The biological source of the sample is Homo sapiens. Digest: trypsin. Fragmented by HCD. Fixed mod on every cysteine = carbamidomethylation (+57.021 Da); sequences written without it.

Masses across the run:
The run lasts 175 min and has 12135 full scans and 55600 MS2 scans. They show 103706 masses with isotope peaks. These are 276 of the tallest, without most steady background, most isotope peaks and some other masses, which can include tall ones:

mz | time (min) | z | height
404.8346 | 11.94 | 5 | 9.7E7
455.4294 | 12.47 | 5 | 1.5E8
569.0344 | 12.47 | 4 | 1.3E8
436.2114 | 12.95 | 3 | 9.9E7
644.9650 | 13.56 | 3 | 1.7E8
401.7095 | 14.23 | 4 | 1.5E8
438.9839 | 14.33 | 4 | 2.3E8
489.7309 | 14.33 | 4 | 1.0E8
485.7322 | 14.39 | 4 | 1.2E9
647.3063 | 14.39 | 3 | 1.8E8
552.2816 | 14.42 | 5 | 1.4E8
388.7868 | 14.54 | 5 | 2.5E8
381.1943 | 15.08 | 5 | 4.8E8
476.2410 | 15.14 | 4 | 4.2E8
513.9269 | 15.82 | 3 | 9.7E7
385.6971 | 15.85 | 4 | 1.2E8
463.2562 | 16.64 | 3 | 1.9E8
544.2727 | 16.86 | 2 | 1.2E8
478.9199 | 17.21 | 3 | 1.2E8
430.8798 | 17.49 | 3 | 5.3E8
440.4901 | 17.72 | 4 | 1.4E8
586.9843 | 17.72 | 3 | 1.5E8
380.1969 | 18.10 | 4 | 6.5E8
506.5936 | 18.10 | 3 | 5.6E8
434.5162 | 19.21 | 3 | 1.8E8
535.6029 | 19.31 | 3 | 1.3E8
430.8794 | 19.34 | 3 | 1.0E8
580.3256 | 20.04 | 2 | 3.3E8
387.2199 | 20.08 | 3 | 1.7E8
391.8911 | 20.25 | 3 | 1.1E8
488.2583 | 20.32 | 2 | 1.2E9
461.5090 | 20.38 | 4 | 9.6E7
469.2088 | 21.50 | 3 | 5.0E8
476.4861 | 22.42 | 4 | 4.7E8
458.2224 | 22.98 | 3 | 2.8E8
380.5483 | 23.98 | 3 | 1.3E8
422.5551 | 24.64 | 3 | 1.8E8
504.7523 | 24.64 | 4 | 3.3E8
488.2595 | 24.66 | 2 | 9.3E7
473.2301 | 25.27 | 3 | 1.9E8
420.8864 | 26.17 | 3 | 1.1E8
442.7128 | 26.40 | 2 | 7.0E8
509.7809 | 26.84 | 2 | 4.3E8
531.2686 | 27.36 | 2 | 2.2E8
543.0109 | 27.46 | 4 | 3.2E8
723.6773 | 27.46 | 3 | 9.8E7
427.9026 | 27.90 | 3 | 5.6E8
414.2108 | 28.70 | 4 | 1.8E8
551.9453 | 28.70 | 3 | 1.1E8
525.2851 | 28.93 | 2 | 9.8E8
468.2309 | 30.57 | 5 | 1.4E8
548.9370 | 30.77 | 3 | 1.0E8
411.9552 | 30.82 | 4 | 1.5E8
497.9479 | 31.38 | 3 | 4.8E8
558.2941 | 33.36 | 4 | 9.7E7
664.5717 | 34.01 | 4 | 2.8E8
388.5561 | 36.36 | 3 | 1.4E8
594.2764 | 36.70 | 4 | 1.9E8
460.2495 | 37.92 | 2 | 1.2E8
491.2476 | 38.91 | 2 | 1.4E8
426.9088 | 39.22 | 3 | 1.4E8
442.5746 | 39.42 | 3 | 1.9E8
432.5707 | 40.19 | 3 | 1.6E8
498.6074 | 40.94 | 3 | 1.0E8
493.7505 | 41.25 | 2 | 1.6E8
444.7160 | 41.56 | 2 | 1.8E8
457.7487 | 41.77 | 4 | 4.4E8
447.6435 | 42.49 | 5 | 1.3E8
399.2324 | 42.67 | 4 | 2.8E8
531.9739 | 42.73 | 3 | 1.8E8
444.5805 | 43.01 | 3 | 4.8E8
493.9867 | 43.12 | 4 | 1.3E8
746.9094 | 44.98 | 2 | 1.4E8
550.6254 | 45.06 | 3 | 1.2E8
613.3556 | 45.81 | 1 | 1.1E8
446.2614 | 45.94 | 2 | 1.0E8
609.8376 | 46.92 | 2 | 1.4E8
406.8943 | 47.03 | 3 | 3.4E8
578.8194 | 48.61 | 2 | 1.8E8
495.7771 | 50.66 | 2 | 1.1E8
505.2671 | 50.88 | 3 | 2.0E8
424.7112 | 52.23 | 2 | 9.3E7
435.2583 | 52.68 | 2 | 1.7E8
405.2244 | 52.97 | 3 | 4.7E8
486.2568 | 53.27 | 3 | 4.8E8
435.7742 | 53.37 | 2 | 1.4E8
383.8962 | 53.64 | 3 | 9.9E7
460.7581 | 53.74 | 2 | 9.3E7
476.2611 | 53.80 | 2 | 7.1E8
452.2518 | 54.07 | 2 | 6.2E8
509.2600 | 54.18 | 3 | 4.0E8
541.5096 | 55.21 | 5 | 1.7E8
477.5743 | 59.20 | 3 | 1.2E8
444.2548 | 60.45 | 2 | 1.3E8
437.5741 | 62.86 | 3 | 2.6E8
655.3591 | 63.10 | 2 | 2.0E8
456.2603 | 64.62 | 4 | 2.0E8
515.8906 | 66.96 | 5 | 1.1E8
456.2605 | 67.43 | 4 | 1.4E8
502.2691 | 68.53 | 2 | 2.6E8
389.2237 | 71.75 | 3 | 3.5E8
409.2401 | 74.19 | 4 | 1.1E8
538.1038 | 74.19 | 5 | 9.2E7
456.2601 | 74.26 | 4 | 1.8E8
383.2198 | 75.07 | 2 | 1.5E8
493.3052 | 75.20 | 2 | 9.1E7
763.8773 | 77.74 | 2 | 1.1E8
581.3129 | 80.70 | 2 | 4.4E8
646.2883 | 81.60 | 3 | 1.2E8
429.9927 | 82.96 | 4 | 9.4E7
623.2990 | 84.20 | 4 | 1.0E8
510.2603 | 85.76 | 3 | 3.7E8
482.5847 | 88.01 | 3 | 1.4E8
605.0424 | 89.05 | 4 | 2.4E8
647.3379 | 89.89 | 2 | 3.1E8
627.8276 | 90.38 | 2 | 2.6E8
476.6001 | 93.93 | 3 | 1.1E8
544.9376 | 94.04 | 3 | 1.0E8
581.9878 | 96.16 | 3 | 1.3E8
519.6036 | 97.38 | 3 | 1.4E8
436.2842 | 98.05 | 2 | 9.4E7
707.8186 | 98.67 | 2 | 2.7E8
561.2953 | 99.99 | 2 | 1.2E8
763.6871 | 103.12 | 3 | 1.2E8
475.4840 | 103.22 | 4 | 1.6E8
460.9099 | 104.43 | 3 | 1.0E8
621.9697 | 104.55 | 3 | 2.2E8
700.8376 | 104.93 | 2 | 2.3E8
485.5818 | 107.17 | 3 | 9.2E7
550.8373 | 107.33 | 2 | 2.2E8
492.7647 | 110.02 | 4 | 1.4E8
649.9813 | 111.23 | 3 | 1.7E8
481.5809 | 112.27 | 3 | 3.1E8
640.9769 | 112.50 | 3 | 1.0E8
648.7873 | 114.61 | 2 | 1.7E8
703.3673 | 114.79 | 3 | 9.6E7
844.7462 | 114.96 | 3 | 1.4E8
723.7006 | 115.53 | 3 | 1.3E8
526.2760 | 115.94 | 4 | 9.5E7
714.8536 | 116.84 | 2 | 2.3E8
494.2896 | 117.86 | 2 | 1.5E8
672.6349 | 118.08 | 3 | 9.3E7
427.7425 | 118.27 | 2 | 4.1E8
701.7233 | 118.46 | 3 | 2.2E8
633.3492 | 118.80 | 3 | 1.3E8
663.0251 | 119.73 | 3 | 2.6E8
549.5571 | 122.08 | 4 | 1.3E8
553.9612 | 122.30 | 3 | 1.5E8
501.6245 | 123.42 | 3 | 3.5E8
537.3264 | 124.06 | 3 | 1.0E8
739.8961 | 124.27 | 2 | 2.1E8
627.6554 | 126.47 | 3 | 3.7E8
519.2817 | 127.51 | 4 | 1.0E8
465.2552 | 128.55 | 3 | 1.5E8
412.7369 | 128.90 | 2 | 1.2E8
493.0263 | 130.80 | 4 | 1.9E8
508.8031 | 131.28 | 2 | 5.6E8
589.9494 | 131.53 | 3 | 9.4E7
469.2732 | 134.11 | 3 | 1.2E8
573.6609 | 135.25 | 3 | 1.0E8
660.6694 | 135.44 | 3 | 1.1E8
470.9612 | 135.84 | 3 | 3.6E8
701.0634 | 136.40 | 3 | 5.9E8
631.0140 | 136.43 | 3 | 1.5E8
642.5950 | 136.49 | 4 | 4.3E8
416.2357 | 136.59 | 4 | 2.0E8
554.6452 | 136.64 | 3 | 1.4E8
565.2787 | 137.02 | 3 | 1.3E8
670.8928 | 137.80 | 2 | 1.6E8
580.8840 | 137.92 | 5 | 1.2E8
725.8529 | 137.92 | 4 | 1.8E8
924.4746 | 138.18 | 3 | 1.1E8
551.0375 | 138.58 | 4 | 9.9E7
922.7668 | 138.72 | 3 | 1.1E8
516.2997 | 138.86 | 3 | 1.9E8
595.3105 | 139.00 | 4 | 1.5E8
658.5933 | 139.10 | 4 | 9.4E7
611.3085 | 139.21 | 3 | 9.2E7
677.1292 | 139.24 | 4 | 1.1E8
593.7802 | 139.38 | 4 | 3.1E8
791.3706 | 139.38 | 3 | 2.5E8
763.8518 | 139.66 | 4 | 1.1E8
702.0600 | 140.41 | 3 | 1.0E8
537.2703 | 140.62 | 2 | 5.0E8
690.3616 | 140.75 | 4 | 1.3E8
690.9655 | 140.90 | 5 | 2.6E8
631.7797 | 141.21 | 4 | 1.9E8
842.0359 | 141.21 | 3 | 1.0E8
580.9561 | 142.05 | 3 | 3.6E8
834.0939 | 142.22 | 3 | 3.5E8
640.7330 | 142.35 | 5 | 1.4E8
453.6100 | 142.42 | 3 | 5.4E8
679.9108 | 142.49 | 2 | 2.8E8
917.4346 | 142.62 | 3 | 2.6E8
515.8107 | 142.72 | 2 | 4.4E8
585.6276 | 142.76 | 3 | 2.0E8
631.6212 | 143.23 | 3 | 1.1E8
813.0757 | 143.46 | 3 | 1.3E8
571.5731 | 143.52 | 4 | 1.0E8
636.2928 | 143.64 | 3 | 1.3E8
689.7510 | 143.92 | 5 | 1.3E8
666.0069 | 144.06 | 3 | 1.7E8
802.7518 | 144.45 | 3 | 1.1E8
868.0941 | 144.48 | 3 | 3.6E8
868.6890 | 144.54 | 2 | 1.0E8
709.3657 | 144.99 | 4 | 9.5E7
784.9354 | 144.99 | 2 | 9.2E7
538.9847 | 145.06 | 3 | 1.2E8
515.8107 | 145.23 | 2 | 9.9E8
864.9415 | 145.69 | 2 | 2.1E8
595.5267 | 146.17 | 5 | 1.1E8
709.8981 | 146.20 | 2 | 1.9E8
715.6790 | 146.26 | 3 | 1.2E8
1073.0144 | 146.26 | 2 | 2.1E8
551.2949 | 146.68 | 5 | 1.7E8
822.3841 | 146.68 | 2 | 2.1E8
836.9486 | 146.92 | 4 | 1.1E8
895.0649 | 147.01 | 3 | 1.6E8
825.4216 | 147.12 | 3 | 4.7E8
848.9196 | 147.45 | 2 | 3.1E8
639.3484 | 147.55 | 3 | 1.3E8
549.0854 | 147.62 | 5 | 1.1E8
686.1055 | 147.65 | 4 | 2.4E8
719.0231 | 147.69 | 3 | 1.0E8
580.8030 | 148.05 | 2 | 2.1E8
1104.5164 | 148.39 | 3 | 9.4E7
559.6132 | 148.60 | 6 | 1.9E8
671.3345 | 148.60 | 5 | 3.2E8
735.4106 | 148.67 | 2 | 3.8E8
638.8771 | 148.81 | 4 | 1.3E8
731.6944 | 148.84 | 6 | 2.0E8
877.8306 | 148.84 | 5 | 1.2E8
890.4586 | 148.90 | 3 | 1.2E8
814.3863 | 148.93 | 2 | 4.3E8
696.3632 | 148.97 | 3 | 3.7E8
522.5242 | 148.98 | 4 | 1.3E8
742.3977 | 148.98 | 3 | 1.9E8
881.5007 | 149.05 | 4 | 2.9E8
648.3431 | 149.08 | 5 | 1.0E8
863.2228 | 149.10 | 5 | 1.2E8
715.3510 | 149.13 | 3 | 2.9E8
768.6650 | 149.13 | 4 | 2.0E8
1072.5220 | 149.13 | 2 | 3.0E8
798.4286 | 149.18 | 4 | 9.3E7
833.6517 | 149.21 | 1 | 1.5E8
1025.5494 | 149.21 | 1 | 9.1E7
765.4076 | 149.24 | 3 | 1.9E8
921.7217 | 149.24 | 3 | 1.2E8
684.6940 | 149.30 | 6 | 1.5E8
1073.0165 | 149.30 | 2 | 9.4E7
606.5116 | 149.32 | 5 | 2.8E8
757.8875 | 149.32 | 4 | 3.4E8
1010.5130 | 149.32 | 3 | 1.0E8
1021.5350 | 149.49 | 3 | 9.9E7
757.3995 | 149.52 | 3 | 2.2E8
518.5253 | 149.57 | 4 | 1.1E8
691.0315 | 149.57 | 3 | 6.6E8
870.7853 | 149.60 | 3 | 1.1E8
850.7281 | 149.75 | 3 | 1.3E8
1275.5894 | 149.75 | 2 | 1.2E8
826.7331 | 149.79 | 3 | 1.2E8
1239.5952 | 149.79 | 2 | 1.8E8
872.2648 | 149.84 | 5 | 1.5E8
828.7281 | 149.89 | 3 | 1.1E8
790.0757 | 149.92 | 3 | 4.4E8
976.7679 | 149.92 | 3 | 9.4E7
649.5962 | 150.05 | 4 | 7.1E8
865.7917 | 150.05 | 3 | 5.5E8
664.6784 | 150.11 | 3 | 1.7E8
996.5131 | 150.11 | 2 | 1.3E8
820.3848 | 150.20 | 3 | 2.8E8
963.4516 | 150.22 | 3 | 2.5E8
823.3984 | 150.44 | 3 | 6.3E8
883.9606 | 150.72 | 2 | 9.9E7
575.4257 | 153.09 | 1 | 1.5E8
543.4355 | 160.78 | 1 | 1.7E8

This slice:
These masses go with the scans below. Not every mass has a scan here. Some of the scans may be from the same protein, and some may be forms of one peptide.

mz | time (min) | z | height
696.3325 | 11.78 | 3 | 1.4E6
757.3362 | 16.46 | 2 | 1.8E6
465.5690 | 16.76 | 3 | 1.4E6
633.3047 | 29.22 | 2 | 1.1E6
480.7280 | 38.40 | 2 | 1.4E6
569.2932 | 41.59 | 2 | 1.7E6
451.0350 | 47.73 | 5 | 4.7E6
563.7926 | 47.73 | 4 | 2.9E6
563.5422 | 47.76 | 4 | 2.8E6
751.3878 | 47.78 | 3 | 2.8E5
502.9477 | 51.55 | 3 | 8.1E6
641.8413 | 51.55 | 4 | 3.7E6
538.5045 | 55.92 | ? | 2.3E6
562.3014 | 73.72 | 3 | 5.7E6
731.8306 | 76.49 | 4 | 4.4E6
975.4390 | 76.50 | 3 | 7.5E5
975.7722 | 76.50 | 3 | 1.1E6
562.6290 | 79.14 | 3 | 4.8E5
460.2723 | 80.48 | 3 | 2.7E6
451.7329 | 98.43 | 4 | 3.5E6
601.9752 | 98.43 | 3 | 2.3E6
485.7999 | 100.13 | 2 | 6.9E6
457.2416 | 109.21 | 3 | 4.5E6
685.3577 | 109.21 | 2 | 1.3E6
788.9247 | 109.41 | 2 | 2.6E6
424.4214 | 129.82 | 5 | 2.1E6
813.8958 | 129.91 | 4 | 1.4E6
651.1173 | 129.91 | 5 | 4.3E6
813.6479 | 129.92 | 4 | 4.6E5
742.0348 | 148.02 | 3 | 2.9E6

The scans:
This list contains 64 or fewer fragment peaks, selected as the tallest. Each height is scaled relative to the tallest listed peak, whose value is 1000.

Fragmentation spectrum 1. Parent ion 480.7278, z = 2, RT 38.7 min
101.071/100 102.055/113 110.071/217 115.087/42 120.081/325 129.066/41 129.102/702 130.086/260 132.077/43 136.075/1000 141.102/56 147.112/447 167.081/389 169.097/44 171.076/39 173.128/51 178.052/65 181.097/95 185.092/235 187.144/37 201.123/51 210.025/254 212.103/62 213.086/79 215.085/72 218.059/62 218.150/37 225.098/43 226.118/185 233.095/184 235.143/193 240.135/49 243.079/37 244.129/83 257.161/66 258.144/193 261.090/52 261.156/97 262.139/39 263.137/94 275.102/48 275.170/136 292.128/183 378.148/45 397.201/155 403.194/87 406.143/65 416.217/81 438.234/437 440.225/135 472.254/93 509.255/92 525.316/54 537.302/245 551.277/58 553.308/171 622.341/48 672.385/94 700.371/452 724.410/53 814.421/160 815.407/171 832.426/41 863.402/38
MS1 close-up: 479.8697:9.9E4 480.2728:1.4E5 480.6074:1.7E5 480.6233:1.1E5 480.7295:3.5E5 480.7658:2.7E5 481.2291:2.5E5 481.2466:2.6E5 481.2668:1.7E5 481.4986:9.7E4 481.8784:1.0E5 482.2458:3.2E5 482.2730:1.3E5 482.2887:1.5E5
Explained peaks:
101.071,imm. Q
102.055,a1
129.102,y1-H2O
130.086,y1-NH3
136.075,imm. Y
147.112,y1
233.095,a2
243.079,b2-H2O
257.161,y2-H2O
258.144,y2-NH3
261.090,b2
275.170,y2
406.143,b3-H2O
438.234,y3
537.302,y4
700.371,y5
Ranked matches:
* EMYVYQK (confidence 99%)

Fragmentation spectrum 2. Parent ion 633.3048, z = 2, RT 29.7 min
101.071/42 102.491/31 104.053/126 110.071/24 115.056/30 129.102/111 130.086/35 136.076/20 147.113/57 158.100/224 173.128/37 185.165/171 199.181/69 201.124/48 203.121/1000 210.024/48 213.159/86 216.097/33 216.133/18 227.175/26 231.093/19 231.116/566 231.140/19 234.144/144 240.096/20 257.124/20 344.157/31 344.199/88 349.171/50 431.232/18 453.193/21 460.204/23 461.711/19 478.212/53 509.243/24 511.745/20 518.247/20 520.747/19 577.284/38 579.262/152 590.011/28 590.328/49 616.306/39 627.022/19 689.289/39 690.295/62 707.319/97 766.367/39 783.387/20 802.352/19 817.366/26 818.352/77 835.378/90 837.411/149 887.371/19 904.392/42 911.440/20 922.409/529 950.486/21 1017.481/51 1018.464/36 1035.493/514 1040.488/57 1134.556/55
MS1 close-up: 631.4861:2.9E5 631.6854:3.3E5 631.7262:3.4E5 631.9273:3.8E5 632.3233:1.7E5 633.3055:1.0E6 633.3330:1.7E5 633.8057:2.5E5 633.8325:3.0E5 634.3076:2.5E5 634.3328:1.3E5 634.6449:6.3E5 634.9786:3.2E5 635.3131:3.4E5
Explained peaks:
101.071,imm. Q
104.053,imm. M
129.102,y1-H2O
130.086,y1-NH3
147.113,y1
173.128,int. LS-CO
185.165,int. VL-CO
201.124,int. LS
203.121,a2
213.159,int. VL
216.097,int. SQ
216.133,y2-H2O
231.116,b2
234.144,y2
257.124,int. QQ
344.157,int. SQQ
344.199,b3
349.171,y3
431.232,b4
453.193,y8-NH3 2+
460.204,y4-H2O
461.711,y8 2+
478.212,y4
509.243,y9-H2O 2+
518.247,y9 2+
579.262,y5
690.295,y6-NH3
707.319,y6
817.366,y7-H2O
818.352,y7-NH3
835.378,y7
904.392,y8-H2O
922.409,y8
1017.481,y9-H2O
1018.464,y9-NH3
1035.493,y9
1134.556,y10
Ranked matches:
* MVLSQQTEDSK (confidence 99%)

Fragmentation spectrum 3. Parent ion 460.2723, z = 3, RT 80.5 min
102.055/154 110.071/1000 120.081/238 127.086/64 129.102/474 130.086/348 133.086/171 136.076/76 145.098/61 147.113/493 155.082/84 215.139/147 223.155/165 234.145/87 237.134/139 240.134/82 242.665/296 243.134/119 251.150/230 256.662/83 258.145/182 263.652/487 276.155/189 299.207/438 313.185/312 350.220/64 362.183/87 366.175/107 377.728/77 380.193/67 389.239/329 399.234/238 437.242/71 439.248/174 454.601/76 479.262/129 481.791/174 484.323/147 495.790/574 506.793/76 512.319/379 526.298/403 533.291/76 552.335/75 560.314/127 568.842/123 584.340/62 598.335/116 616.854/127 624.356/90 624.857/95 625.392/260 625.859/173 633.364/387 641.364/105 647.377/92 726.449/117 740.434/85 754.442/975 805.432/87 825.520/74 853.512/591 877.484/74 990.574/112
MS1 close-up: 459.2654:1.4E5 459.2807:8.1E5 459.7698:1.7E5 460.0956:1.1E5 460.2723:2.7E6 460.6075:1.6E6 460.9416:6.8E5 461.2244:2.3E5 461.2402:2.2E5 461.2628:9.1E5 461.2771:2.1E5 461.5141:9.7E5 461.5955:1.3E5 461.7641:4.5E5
Explained peaks:
102.055,imm. E
110.071,imm. H
129.102,y1-H2O
130.086,y1-NH3
147.113,y1
215.139,a2
223.155,int. HI-CO
237.134,int. VH
243.134,b2
251.150,int. HI
256.662,b4 2+
258.145,y2-H2O
263.652,y4 2+
276.155,y2
313.185,y5 2+
350.220,int. VHI
362.183,int. HIE-H2O
366.175,int. EVH
377.728,b6 2+
380.193,int. HIE
389.239,y3
399.234,b3
454.601,parent-NH3 3+
479.262,int. IEVH
481.791,y8-H2O 2+
484.323,a4
495.790,b8 2+
512.319,b4
526.298,y4
552.335,b9 2+
568.842,y9 2+
616.854,b10 2+
624.356,y10-H2O 2+
624.857,y10-H2O 2+ isotope
633.364,y10 2+
726.449,a6
754.442,b6
825.520,a7
853.512,b7
990.574,b8
Ranked matches:
* LERIIEVHIEK (confidence 99%)

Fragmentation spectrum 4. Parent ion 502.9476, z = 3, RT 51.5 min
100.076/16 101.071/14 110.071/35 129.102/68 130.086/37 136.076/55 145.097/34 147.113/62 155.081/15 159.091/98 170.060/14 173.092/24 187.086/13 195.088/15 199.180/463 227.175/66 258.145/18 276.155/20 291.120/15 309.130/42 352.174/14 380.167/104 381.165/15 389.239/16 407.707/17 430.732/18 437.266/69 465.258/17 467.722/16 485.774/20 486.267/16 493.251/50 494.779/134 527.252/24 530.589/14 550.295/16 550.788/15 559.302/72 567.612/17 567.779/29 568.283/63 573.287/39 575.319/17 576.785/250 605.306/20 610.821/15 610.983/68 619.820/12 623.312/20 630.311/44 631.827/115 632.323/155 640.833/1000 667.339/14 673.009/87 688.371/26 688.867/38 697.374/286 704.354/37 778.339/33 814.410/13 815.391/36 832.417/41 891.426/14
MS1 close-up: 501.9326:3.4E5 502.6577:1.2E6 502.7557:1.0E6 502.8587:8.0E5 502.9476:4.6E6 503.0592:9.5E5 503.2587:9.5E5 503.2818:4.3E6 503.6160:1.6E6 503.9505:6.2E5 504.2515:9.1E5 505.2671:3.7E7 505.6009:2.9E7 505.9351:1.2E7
Explained peaks:
129.102,y1-H2O
130.086,y1-NH3
136.076,imm. Y
147.113,y1
199.180,a2
227.175,b2
437.266,y7 2+
485.774,y8-H2O 2+
486.267,y8-NH3 2+
494.779,y8 2+
550.295,y9-H2O 2+
550.788,y9-NH3 2+
559.302,y9 2+
631.827,y10-H2O 2+
632.323,y10-NH3 2+
640.833,y10 2+
688.371,y11-H2O 2+
688.867,y11-NH3 2+
697.374,y11 2+
Ranked matches:
* LIYEDRVDRTVK (confidence 99%)

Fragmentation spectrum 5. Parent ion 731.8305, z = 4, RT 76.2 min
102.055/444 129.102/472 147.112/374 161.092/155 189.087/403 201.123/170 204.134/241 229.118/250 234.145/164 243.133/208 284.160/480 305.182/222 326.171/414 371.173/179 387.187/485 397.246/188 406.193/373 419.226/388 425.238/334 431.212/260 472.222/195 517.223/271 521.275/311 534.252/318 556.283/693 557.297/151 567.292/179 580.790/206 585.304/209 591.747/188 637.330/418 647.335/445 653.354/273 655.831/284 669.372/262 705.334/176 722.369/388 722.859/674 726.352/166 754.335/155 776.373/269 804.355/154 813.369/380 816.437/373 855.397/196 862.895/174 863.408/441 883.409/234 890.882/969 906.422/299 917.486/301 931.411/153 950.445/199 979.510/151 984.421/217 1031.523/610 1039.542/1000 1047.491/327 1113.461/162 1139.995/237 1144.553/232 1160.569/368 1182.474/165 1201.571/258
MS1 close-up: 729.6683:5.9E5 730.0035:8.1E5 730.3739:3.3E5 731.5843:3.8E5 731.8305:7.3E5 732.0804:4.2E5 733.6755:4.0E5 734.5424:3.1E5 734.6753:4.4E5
Explained peaks:
102.055,imm. E
129.102,y1-H2O
147.112,y1
201.123,a2
229.118,b2
406.193,y4
517.223,y5-NH3
534.252,y5
591.747,b11-H2O 2+
647.335,y6
705.334,y14 2+
754.335,b7
776.373,y7
804.355,y16-H2O 2+
813.369,y16 2+
855.397,b8
862.895,y17 2+
863.408,y8
890.882,b17 2+
906.422,y18 2+
950.445,y9
984.421,b9
1047.491,y10
1113.461,b10
1144.553,y11
1182.474,b11-H2O
1201.571,y12
Ranked matches:
* LDVSHSDTEESVTDHAGPPSSELQGSDK (confidence 99%)

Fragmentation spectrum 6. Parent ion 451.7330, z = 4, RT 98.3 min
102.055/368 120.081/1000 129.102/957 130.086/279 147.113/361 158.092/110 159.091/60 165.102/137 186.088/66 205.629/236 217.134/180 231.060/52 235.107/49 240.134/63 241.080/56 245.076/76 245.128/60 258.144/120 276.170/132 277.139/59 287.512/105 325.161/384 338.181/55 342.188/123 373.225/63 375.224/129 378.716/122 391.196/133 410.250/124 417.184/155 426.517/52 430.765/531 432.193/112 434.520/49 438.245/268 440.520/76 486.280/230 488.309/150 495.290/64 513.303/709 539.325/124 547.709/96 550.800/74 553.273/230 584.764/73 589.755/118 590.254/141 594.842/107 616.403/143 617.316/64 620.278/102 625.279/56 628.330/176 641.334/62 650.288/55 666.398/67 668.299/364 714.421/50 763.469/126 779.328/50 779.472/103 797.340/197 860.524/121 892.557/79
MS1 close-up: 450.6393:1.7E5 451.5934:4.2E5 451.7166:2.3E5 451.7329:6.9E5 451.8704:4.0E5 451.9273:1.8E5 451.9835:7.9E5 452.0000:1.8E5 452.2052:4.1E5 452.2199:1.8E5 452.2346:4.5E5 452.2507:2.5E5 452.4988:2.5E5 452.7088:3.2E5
Explained peaks:
102.055,a1
120.081,imm. F
129.102,y1-H2O
130.086,y1-NH3
147.113,y1
217.134,int. PF-CO
231.060,int. DD
245.076,int. DE
245.128,int. PF
258.144,y2-H2O
276.170,int. FK
277.139,b5-H2O 2+
287.512,y7 3+
325.161,b3-H2O
373.225,int. PFK
375.224,y3
430.765,y7 2+
438.245,b4-H2O
486.280,y8-H2O 2+
488.309,y4
495.290,y8 2+
550.800,y9-H2O 2+
553.273,b14 3+
616.403,y5
617.316,y10 2+
668.299,b6-H2O
714.421,int. PFKIVE
763.469,y6
797.340,b7-H2O
860.524,y7
Ranked matches:
* EGRIDDEEPFKIVEK (confidence 99%)

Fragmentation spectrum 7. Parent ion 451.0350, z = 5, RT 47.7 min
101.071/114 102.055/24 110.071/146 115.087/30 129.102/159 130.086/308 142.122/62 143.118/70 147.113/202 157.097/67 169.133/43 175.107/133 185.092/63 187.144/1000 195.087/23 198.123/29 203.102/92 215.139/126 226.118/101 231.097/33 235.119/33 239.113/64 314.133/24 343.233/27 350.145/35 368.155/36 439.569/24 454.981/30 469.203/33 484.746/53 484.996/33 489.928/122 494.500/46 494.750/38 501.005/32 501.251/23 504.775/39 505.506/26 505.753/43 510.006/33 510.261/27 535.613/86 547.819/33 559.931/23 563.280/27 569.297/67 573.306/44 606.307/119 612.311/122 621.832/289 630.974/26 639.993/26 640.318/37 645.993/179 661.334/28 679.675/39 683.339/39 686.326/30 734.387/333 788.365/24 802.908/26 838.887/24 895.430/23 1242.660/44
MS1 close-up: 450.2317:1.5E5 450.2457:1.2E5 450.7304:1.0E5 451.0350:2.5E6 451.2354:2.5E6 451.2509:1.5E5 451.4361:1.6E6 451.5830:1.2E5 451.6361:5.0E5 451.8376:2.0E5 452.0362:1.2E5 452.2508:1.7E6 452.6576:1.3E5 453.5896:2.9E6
Explained peaks:
101.071,imm. Q
102.055,imm. E
110.071,imm. H
129.102,y1-H2O
130.086,y1-NH3
147.113,y1
157.097,int. SP-CO
175.107,int. TT-CO
185.092,int. SP
187.144,a2
198.123,int. PQ-CO
203.102,int. TT
215.139,b2
226.118,int. PQ
231.097,int. TE
235.119,int. HP
239.113,int. TH
343.233,y3
350.145,int. ETH-H2O
368.155,int. ETH
469.203,int. TETH
489.928,y13 3+
504.775,y9 2+
535.613,y14 3+
569.297,y15 3+
573.306,y10 2+
612.311,y16 3+
621.832,y11 2+
645.993,y17 3+
679.675,y18 3+
734.387,y13 2+
1242.660,y11
Ranked matches:
* TLTTETHPQPHFSRTSSPVK (confidence 99%)

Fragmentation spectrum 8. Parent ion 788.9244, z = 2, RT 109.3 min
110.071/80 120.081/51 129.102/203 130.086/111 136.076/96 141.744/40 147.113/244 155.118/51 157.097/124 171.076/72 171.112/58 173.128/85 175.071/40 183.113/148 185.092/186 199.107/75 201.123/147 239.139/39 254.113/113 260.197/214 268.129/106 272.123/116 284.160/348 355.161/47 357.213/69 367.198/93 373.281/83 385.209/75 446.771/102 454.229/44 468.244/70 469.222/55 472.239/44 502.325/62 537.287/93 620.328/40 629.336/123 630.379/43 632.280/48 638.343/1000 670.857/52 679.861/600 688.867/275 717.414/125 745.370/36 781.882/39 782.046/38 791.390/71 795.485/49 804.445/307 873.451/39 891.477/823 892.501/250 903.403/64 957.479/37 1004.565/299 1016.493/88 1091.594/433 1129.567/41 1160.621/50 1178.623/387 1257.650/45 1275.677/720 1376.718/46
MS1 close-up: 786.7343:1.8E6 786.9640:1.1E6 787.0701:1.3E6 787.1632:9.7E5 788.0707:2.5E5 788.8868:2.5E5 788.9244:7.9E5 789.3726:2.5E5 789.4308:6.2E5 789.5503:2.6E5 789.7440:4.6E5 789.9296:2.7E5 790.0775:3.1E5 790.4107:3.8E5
Explained peaks:
129.102,y1-H2O
130.086,y1-NH3
147.113,y1
157.097,int. PS-CO
171.112,int. TP-CO
173.128,a2
175.071,int. SS
183.113,b2-H2O
185.092,int. PS
199.107,int. TP
201.123,b2
254.113,int. PSS-H2O
260.197,y2
272.123,int. PSS
284.160,b3-H2O
373.281,y3
385.209,int. PSSL
468.244,b5-H2O
472.239,int. PSSLS
502.325,y4
629.336,y12-H2O 2+
630.379,y5
638.343,y12 2+
679.861,y13-H2O 2+
688.867,y13 2+
717.414,y6
804.445,y7
891.477,y8
1004.565,y9
1091.594,y10
1160.621,y11-H2O
1178.623,y11
1275.677,y12
1376.718,y13
Ranked matches:
* LSTPSSLSSSQEILK (confidence 99%)

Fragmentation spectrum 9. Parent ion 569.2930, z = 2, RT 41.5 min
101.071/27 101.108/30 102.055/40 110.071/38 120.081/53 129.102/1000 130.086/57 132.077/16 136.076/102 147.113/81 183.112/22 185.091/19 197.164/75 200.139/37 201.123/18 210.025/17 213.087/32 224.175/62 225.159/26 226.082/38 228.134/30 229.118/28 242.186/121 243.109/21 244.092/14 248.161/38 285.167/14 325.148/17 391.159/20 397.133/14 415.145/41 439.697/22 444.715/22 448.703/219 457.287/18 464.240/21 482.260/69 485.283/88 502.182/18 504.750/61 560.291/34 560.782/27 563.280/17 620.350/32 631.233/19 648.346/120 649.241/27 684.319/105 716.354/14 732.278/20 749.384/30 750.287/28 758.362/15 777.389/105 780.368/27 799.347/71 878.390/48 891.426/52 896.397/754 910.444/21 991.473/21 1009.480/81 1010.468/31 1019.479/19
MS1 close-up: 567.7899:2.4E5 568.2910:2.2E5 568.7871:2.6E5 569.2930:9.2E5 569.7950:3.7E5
Explained peaks:
101.108,a1
120.081,imm. F
129.102,y1-H2O
130.086,y1-NH3
147.113,y1
185.091,int. PD-CO
213.087,int. PD
224.175,b2-H2O
225.159,b2-NH3
242.186,b2
248.161,y2
415.145,int. PDSN[Deamidated]
439.697,y8-H2O 2+
448.703,y8 2+
482.260,y4
560.291,parent-H2O 2+
560.782,parent-NH3 2+
649.241,int. PDSN[Deamidated]SF
684.319,y6
799.347,y7
878.390,y8-H2O
896.397,y8
991.473,b9
1009.480,y9
Ranked matches:
* KLPDSN[Deamidated]SFTK (confidence 95%)

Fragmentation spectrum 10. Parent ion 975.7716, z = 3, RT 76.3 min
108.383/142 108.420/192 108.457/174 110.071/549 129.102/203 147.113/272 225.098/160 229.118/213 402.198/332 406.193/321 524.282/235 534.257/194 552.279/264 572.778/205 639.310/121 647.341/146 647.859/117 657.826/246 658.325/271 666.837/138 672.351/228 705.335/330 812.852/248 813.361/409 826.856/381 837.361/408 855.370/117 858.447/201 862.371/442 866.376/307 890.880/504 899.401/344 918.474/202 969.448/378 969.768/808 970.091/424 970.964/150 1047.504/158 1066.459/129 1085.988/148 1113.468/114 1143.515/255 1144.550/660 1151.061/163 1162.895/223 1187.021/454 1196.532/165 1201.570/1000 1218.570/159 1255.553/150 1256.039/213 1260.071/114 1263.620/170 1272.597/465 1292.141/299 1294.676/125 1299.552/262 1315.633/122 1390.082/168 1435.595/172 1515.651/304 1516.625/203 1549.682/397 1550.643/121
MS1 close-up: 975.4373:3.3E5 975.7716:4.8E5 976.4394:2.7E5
Explained peaks:
110.071,imm. H
129.102,y1-H2O
147.113,y1
225.098,int. SH
229.118,b2
406.193,y4
524.282,a5
534.257,y5
552.279,b5
572.778,y11 2+
639.310,b6
647.341,y6
705.335,y14 2+
813.361,y16 2+
826.856,b15 2+
837.361,b8-H2O
855.370,b8
862.371,b16 2+
866.376,y25 3+
890.880,b17 2+
899.401,y26 3+
969.448,parent-H2O 3+
969.768,parent-NH3 3+
1047.504,y10
1085.988,y21 2+
1113.468,b10
1143.515,y22 2+
1144.550,y11
1187.021,y23 2+
1201.570,y12
1255.553,y24 2+
1260.071,b24 2+
1272.597,y13
1299.552,b12
1515.651,b14
Ranked matches:
* LDVSHSDTEESVTDHAGPPSSELQGSDK isolated at M+1 (confidence 99%)

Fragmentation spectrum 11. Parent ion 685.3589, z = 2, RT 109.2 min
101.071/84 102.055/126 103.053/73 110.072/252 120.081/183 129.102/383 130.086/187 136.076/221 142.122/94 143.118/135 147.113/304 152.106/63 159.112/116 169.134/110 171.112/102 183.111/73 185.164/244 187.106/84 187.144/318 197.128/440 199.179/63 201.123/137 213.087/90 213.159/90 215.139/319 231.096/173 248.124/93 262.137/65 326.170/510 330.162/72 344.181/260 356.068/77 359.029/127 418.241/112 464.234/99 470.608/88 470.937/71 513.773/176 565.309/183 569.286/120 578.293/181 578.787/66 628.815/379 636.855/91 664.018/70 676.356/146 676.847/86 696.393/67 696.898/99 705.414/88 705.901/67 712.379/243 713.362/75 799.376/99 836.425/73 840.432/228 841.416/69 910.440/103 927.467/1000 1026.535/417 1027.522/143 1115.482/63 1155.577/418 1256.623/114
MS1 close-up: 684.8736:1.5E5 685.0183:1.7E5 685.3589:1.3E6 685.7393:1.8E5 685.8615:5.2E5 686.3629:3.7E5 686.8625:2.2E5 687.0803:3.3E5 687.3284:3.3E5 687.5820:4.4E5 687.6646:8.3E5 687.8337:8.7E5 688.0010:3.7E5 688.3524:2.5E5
Explained peaks:
101.071,imm. Q
102.055,imm. E
120.081,imm. F
129.102,y1-H2O
130.086,y1-NH3
147.113,y1
159.112,int. VS-CO
187.106,int. VS
187.144,a2
197.128,b2-H2O
213.087,int. TE-H2O
215.139,b2
231.096,int. TE
262.137,y2
326.170,b3-H2O
344.181,b3
418.241,y3
464.234,y7 2+
513.773,y8 2+
565.309,y4
569.286,y9-H2O 2+
578.293,y9 2+
628.815,y10 2+
676.356,parent-H2O 2+
676.847,parent-NH3 2+
712.379,y5
840.432,y6
910.440,y7-NH3
927.467,y7
1026.535,y8
1155.577,y9
1256.623,y10
Ranked matches:
* LTEVSQFFRDK (confidence 99%)

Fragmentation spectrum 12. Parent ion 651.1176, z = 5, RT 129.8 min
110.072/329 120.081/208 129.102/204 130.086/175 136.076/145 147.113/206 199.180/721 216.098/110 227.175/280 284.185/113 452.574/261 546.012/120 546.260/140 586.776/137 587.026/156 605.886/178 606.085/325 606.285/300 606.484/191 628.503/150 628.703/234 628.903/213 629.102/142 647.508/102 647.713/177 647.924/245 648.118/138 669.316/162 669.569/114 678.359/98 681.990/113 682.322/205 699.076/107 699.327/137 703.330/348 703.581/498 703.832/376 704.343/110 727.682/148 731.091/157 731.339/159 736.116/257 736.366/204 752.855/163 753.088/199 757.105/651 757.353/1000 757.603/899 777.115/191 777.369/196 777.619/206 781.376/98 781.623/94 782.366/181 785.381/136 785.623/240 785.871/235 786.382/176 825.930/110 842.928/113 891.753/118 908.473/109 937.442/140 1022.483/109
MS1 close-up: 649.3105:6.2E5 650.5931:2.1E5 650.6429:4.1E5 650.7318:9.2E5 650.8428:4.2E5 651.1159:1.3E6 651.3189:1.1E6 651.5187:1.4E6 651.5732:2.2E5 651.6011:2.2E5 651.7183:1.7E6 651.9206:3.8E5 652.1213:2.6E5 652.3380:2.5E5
Explained peaks:
110.072,imm. H
120.081,imm. F
129.102,y1-H2O
130.086,y1-NH3
136.076,imm. Y
147.113,y1
199.180,a2
227.175,b2
452.574,y11 3+
605.886,y25 5+
606.085,y25 5+ isotope
606.285,y25 5+ 2nd isotope
606.484,y25 5+ 3rd isotope
628.503,y26 5+
628.703,y26 5+ isotope
628.903,y26 5+ 2nd isotope
629.102,y26 5+ 3rd isotope
647.508,parent-H2O 5+
647.713,parent-NH3 5+
678.359,y11 2+
681.990,y17 3+
682.322,y17 3+ isotope
727.682,y18 3+
786.382,y13 2+
842.928,y14 2+
891.753,y22 3+
908.473,b8
937.442,y23 3+
1022.483,y17 2+
Ranked matches:
* LLSQHSIEYHDDELSELRGESYRFAEK (confidence 90%)

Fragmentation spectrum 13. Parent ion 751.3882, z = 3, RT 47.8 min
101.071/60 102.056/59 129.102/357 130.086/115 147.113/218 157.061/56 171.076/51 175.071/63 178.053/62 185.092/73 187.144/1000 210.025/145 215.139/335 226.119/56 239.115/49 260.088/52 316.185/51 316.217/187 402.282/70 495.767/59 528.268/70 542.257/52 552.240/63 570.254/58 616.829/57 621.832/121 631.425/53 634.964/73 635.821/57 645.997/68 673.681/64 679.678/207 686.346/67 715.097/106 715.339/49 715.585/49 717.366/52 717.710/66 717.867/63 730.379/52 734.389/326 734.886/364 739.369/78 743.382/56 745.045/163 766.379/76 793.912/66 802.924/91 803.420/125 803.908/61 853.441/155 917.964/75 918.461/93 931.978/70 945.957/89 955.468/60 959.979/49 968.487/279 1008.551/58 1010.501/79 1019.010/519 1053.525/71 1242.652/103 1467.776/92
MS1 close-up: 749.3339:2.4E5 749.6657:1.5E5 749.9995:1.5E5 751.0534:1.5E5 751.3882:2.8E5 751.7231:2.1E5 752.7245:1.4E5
Explained peaks:
101.071,imm. Q
102.056,imm. E
129.102,y1-H2O
130.086,y1-NH3
147.113,y1
157.061,int. SS-H2O
175.071,int. SS
185.092,int. SP
187.144,a2
215.139,b2
226.119,int. PQ
239.115,int. TH
316.185,b3
495.767,y9-H2O 2+
528.268,b5-H2O
621.832,y11 2+
645.997,y17 3+
679.678,y18 3+
717.366,y19 3+
734.389,y13 2+
734.886,y13 2+ isotope
745.045,parent-H2O 3+
766.379,b7-H2O
793.912,y14-H2O 2+
802.924,y14 2+
803.420,y14 2+ isotope
853.441,y15 2+
917.964,y16 2+
918.461,y16 2+ isotope
945.957,b17-H2O 2+
959.979,y17-NH3 2+
968.487,y17 2+
1008.551,y9
1010.501,y18-NH3 2+
1019.010,y18 2+
1242.652,y11
1467.776,y13
Ranked matches:
* TLTTETHPQPHFSRTSSPVK isolated at M+1 (confidence 99%)

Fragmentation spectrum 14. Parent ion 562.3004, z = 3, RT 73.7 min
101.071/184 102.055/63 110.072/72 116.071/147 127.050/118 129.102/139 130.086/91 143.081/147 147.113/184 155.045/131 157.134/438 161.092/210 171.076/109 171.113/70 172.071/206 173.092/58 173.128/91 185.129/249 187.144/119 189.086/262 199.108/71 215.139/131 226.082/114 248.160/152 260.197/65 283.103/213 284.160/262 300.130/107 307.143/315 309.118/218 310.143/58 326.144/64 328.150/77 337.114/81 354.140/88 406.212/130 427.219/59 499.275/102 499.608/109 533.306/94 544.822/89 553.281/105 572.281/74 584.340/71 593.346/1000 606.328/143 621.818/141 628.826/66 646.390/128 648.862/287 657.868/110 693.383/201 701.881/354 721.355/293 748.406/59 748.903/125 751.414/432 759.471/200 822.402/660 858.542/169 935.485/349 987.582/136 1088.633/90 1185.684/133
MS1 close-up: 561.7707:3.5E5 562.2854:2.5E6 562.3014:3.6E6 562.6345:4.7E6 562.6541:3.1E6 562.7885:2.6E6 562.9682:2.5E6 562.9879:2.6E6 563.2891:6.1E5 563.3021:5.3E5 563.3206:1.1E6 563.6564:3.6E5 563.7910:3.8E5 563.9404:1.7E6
Explained peaks:
101.071,imm. Q
102.055,imm. E
116.071,y2-NH3 2+
129.102,y1-H2O
130.086,y1-NH3
147.113,y1
155.045,b2-NH3
172.071,b2
248.160,y2
283.103,b3-NH3
300.130,b3
328.150,int. EPT
354.140,b4-NH3
427.219,int. PTEV
533.306,y4
544.822,y9 2+
584.340,y10-H2O 2+
593.346,y10 2+
646.390,y5
648.862,y11-H2O 2+
657.868,y11 2+
693.383,y12 2+
748.406,y13-H2O 2+
748.903,y13-NH3 2+
759.471,y6
858.542,y7
987.582,y8
1088.633,y9
1185.684,y10
Ranked matches:
* GNQAEPTEVIIRETK (confidence 99%)

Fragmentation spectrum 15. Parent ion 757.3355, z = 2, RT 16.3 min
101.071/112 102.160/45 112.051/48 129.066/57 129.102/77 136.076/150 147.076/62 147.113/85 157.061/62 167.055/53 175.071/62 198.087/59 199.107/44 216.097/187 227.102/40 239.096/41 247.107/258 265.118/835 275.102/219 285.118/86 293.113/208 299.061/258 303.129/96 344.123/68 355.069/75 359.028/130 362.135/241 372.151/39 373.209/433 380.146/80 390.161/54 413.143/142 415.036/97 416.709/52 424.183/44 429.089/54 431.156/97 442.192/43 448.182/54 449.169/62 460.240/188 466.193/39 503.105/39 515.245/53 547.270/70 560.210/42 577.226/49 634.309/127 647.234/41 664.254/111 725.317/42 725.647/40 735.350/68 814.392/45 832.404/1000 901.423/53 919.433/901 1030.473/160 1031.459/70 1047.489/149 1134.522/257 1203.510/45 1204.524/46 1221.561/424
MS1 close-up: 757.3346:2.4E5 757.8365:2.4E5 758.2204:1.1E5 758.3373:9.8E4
Explained peaks:
101.071,imm. Q
129.102,y1-H2O
136.076,imm. Y
147.076,int. SS-CO
147.113,y1
157.061,int. SS-H2O
175.071,int. SS
198.087,int. SQ-H2O
199.107,int. PT
216.097,int. SQ
227.102,int. PE
265.118,a2
275.102,b2-H2O
285.118,int. SSQ-H2O
293.113,b2
303.129,int. SSQ
362.135,b3-H2O
373.209,y3
380.146,b3
390.161,int. SSQS
416.709,y8 2+
449.169,b4-H2O
460.240,y4
466.193,int. YSSQ
515.245,y10-H2O 2+
547.270,y5
577.226,b5-H2O
634.309,y6
664.254,b6-H2O
735.350,y7
814.392,y8-H2O
832.404,y8
901.423,y9-H2O
919.433,y9
1030.473,y10-NH3
1047.489,y10
1134.522,y11
1204.524,y12-NH3
1221.561,y12
Ranked matches:
* EYSSQSPTSSSPEK (confidence 99%)

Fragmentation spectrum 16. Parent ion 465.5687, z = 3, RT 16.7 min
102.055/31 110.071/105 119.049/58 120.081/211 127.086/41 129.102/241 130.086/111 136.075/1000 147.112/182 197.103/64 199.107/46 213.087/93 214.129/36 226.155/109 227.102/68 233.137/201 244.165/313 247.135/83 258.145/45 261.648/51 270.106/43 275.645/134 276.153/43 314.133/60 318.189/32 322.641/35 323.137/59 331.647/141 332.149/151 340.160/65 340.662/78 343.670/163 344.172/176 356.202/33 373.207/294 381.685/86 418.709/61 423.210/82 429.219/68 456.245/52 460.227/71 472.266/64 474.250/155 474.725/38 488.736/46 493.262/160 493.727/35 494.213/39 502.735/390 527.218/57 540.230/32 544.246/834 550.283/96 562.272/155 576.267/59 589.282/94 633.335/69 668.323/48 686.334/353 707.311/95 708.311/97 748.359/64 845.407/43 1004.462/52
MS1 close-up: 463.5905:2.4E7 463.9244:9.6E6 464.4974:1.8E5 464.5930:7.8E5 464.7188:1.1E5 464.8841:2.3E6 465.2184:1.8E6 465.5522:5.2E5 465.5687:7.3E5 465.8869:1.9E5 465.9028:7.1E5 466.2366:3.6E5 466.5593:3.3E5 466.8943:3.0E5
Explained peaks:
110.071,imm. H
120.081,imm. F
129.102,y1-H2O
130.086,y1-NH3
147.112,y1
226.155,y2-H2O
244.165,y2
247.135,b4 2+
270.106,int. GPD
275.645,b5 2+
356.202,b3
381.685,b7 2+
423.210,y8 2+
493.262,b4
493.727,b10-H2O 2+
502.735,b10 2+
550.283,b5
576.267,b11 2+
633.335,y6
748.359,y7
845.407,y8
1004.462,b10
Ranked matches:
* ARQHGPDGQGFPK (confidence 99%)

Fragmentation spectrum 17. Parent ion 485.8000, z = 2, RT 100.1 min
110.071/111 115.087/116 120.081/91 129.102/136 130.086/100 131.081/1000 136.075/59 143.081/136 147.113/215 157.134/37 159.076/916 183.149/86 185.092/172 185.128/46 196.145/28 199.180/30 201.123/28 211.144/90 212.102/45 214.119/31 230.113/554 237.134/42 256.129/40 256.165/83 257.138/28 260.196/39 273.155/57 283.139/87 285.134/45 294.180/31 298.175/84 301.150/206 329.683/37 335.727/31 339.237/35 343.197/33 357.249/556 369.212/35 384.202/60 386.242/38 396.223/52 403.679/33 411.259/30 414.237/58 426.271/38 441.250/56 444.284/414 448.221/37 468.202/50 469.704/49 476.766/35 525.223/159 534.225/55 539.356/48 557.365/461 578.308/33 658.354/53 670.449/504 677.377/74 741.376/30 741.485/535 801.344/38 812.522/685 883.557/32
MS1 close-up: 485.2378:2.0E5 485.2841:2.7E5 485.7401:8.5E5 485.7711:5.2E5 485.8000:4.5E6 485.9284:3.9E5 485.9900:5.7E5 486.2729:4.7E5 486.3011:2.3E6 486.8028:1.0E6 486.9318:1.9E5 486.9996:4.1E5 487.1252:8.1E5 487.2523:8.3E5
Explained peaks:
115.087,int. AA-CO
129.102,y1-H2O
130.086,y1-NH3
131.081,a2
143.081,int. AA
147.113,y1
157.134,int. AL-CO
159.076,b2
183.149,int. PI-CO
185.092,int. SP
185.128,int. AL
201.123,int. LS
211.144,int. PI
212.102,b3-H2O
214.119,int. AAA
230.113,b3
256.165,int. AAL
260.196,y2
273.155,a4
283.139,b4-H2O
298.175,int. LSP
301.150,b4
335.727,y6 2+
339.237,y3-H2O
357.249,y3
386.242,a5
396.223,b5-H2O
411.259,int. LLSP
414.237,b5
426.271,y4-H2O
444.284,y4
539.356,y5-H2O
557.365,y5
670.449,y6
741.485,y7
812.522,y8
883.557,y9
Ranked matches:
* SAAALLSPIK (confidence 99%)

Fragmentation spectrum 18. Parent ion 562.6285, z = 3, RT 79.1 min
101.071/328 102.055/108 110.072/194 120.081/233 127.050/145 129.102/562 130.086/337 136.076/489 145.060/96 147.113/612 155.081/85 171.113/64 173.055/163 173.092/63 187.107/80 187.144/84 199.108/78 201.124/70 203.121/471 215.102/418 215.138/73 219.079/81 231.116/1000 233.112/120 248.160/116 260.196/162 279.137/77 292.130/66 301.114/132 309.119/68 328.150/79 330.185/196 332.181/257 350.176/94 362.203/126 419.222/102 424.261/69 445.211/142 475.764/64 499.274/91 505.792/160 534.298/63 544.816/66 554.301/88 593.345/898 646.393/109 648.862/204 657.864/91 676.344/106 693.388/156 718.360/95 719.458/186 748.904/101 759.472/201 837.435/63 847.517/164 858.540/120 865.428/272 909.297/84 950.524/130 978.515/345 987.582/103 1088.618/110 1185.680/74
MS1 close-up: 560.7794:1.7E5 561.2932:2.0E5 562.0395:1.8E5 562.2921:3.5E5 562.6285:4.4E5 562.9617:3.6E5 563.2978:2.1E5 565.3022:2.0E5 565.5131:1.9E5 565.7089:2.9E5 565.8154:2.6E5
Against scan 14, the neutral mass is about 0.98 Da heavier. The peaks in common include scan 14's y6, y7, y8, y9 2+, y10, y10 2+, y11 2+ and y12 2+. Shifted by that mass: that scan's b2 to 173.055, b3 to 301.114.
Explained peaks:
101.071,imm. Q
102.055,imm. E
129.102,y1-H2O
130.086,y1-NH3
145.060,a2
147.113,y1
173.055,b2
248.160,y2
301.114,b3
328.150,int. EPT
544.816,y9 2+
593.345,y10 2+
646.393,y5
648.862,y11-H2O 2+
657.864,y11 2+
693.388,y12 2+
748.904,y13-NH3 2+
759.472,y6
858.540,y7
987.582,y8
1185.680,y10
Ranked matches:
* GN[Deamidated]QAEPTEVIIRETK (confidence 98%)

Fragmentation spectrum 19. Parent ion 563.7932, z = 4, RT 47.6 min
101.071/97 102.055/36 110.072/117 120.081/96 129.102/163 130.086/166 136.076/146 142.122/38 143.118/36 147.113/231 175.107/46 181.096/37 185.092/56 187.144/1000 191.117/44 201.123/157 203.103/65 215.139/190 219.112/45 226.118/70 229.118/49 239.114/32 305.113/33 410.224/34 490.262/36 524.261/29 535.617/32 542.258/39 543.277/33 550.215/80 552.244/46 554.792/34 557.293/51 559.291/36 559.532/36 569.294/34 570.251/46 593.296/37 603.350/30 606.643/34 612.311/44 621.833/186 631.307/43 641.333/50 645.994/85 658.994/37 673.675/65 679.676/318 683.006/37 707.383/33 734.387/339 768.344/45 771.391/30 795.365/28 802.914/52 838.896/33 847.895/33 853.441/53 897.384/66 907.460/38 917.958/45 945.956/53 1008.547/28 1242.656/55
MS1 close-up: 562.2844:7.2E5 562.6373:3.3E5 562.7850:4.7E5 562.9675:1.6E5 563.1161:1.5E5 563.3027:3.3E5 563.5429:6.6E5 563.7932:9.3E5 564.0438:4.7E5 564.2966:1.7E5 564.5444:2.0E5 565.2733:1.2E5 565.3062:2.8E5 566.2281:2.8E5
Explained peaks:
101.071,imm. Q
102.055,imm. E
110.072,imm. H
120.081,imm. F
129.102,y1-H2O
130.086,y1-NH3
147.113,y1
175.107,int. TT-CO
185.092,int. SP
187.144,a2
203.103,int. TT
215.139,b2
226.118,int. PQ
239.114,int. TH
535.617,y14 3+
569.294,y15 3+
612.311,y16 3+
621.833,y11 2+
645.994,y17 3+
679.676,y18 3+
734.387,y13 2+
802.914,y14 2+
853.441,y15 2+
917.958,y16 2+
945.956,b17-H2O 2+
1008.547,y9
1242.656,y11
Ranked matches:
* TLTTETHPQPHFSRTSSPVK isolated at M+1 (confidence 90%)

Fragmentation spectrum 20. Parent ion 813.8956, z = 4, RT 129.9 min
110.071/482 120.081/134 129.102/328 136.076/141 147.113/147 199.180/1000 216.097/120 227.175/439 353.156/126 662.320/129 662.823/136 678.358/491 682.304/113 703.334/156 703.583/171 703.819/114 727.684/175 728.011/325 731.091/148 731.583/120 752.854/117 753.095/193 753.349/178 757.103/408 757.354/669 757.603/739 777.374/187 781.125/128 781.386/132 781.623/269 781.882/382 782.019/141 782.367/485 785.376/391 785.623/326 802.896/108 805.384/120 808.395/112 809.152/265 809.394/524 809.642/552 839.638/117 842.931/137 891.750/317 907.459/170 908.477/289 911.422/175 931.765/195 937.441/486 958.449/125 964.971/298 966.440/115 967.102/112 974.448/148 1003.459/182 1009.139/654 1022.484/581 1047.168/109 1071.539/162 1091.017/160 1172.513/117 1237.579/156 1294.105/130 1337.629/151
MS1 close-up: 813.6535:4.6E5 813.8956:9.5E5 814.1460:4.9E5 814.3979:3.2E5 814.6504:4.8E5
Explained peaks:
110.071,imm. H
120.081,imm. F
129.102,y1-H2O
136.076,imm. Y
147.113,y1
199.180,a2
216.097,int. SQ
227.175,b2
353.156,int. SQH
662.320,b11 2+
662.823,b11 2+ isotope
678.358,y11 2+
727.684,y18 3+
757.103,y25 4+
757.354,y25 4+ isotope
757.603,y25 4+ 2nd isotope
782.019,y19 3+
785.376,y26 4+
785.623,y26 4+ isotope
809.152,parent-H2O 4+
809.394,parent-NH3 4+
809.642,parent-NH3 4+ isotope
842.931,y14 2+
891.750,y22 3+
907.459,y15 2+
908.477,b8
937.441,y23 3+
964.971,y16 2+
1009.139,y25 3+
1022.484,y17 2+
1071.539,b9
1091.017,y18 2+
Ranked matches:
* LLSQHSIEYHDDELSELRGESYRFAEK isolated at M+1 (confidence 90%)

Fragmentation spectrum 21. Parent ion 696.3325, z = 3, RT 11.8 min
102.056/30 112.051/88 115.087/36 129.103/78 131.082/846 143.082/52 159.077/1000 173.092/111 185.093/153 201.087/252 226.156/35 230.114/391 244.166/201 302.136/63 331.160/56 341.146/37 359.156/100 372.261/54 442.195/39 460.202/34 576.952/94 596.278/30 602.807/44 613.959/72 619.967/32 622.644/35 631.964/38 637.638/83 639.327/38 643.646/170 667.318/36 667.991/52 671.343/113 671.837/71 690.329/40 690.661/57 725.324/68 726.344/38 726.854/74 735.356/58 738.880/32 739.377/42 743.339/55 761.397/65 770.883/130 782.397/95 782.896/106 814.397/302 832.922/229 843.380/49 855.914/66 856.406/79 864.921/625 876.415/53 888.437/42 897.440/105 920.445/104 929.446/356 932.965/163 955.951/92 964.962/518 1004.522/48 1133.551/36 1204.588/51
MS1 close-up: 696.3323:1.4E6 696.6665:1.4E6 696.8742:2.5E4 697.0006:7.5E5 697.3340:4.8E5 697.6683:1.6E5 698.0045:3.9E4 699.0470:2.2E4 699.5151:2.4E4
Explained peaks:
102.056,imm. E
115.087,int. AA-CO
129.103,y1-H2O
131.082,a2
143.082,int. AA
159.077,b2
173.092,int. AE-CO
201.087,int. AE
226.156,y2-H2O
230.114,b3
244.166,y2
302.136,int. AET
331.160,a4
341.146,b4-H2O
359.156,b4
372.261,y3
442.195,b9 2+
460.202,b5
602.807,y10 2+
619.967,y16 3+
643.646,y17 3+
667.318,y18 3+
690.329,parent-H2O 3+
690.661,parent-NH3 3+
726.854,y12-NH3 2+
735.356,y12 2+
738.880,y13-CH4SO 2+
739.377,y13-CH4SO 2+ isotope
761.397,y6
770.883,y13 2+
782.397,y14-CH4SO 2+
782.896,y14-CH4SO 2+ isotope
814.397,y14 2+
832.922,y15-CH4SO 2+
855.914,y15-H2O 2+
856.406,y15-NH3 2+
864.921,y15 2+
876.415,y7
897.440,y16-CH4SO 2+
920.445,y16-H2O 2+
929.446,y16 2+
932.965,y17-CH4SO 2+
955.951,y17-H2O 2+
964.962,y17 2+
1004.522,y8
1133.551,y9
1204.588,y10
Ranked matches:
* SAAETSAQHAEKDNQM[Oxidation]KPK (confidence 99%)

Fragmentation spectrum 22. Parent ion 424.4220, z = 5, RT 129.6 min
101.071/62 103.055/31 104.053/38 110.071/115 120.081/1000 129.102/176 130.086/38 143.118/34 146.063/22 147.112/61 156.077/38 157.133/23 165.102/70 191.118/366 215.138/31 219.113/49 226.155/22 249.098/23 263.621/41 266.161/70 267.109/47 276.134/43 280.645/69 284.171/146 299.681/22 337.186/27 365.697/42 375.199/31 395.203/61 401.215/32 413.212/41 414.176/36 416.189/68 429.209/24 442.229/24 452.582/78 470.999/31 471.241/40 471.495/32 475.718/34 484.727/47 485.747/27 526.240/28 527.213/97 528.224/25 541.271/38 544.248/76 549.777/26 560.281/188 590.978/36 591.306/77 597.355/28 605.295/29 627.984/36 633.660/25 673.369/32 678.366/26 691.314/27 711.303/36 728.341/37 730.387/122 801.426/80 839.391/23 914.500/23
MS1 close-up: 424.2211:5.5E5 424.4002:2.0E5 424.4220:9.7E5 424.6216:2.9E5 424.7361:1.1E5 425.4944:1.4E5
Explained peaks:
101.071,imm. Q
110.071,imm. H
120.081,imm. F
129.102,y1-H2O
130.086,y1-NH3
147.112,y1
191.118,a2
219.113,b2
249.098,int. EH-H2O
266.161,y2-H2O
267.109,int. EH
276.134,int. FQ
280.645,y4 2+
284.171,y2
337.186,y5 2+
365.697,y6 2+
395.203,y3-H2O
401.215,y7 2+
413.212,y3
414.176,int. FEH
416.189,b4-H2O
442.229,int. PSKE
452.582,y12 3+
560.281,y4
590.978,y16 3+
633.660,y17 3+
673.369,y5
678.366,y12 2+
730.387,y6
801.426,y7
914.500,y8
Ranked matches:
* AFQSGRDPSKELAGLFEHK isolated at M+1 (confidence 99%)

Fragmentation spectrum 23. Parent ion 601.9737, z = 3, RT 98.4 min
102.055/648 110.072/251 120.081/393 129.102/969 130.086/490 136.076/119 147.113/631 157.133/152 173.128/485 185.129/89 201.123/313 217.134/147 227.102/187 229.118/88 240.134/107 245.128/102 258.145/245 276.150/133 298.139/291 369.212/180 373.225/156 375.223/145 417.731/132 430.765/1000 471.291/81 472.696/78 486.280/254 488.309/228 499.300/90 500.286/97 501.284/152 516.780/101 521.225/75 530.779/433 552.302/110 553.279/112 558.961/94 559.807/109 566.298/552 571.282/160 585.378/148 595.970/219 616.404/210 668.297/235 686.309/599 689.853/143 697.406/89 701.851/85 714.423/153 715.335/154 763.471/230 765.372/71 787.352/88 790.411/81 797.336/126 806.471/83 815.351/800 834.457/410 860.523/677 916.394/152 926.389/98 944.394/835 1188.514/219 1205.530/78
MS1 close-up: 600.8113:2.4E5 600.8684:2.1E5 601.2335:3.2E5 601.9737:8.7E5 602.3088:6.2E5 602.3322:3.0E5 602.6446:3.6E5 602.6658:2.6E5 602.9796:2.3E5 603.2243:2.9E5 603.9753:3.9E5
The same neutral mass as scan 6, in a different charge state and at about the same time. Shared peaks include that scan's y1, y3, y4, y5, y6, y7 and y7 2+.
Explained peaks:
102.055,a1
120.081,imm. F
129.102,y1-H2O
130.086,y1-NH3
147.113,y1
201.123,int. ID-CO
217.134,int. PF-CO
227.102,int. EP
229.118,int. ID
245.128,int. PF
258.145,y2-H2O
373.225,int. PFK
375.223,y3
430.765,y7 2+
472.696,b8 2+
486.280,y8-H2O 2+
488.309,y4
521.225,b9 2+
558.961,y14 3+
559.807,y9 2+
571.282,b5
585.378,int. PFKIV
595.970,parent-H2O 3+
616.404,y5
668.297,b6-H2O
686.309,b6
763.471,y6
787.352,a7
797.336,b7-H2O
815.351,b7
860.523,y7
916.394,a8
926.389,b8-H2O
944.394,b8
1188.514,b10
Ranked matches:
* EGRIDDEEPFKIVEK (confidence 99%)

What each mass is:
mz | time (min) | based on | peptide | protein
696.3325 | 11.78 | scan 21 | SAAETSAQHAEKDNQM[Oxidation]KPK | ANK3
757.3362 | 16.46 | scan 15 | EYSSQSPTSSSPEK | ANK3
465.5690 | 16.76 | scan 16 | ARQHGPDGQGFPK | ANK3
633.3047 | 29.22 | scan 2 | MVLSQQTEDSK | ANK3
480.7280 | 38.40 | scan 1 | EMYVYQK | ANK3
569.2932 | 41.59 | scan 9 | KLPDSN[Deamidated]SFTK | ANK3
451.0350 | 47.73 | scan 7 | TLTTETHPQPHFSRTSSPVK | ANK3
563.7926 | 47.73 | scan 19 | TLTTETHPQPHFSRTSSPVK isolated at M+1 | ANK3
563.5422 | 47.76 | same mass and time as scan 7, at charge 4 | TLTTETHPQPHFSRTSSPVK | ANK3
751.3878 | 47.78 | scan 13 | TLTTETHPQPHFSRTSSPVK isolated at M+1 | ANK3
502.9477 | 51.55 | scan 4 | LIYEDRVDRTVK | ANK3
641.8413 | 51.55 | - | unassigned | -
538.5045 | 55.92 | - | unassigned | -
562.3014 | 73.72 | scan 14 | GNQAEPTEVIIRETK | ANK3
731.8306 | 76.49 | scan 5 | LDVSHSDTEESVTDHAGPPSSELQGSDK | ANK3
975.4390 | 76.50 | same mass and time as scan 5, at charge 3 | LDVSHSDTEESVTDHAGPPSSELQGSDK | ANK3
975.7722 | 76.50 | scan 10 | LDVSHSDTEESVTDHAGPPSSELQGSDK isolated at M+1 | ANK3
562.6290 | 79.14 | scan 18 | GN[Deamidated]QAEPTEVIIRETK | ANK3
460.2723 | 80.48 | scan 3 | LERIIEVHIEK | ANK3
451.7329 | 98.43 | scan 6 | EGRIDDEEPFKIVEK | ANK3
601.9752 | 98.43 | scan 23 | EGRIDDEEPFKIVEK | ANK3
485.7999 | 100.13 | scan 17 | SAAALLSPIK | ANK3
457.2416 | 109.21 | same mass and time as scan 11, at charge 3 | LTEVSQFFRDK | ANK3
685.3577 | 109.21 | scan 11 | LTEVSQFFRDK | ANK3
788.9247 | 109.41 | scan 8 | LSTPSSLSSSQEILK | ANK3
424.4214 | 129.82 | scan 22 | AFQSGRDPSKELAGLFEHK isolated at M+1 | ANK3
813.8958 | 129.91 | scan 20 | LLSQHSIEYHDDELSELRGESYRFAEK isolated at M+1 | ANK3
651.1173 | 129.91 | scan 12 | LLSQHSIEYHDDELSELRGESYRFAEK | ANK3
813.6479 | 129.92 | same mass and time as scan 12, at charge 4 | LLSQHSIEYHDDELSELRGESYRFAEK | ANK3
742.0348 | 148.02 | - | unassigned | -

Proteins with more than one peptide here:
- Scans 1, 2, 3, 4, 5, 6, 7, 8, 9, 10, 11, 12, 13, 14, 15, 16, 17, 18, 19, 20, 21, 22 and 23: 17 peptides of Ankyrin-3 (ANK3, Q12955). These scans cover residues 1838-1877, 1889-1903, 1936-1950, 2279-2297, 2307-2351, 2357-2363, 2440-2466, 2473-2500, 2571-2582, 2588-2598, 2620-2633, 2649-2661 and 2676-2686 of its 4377 residues.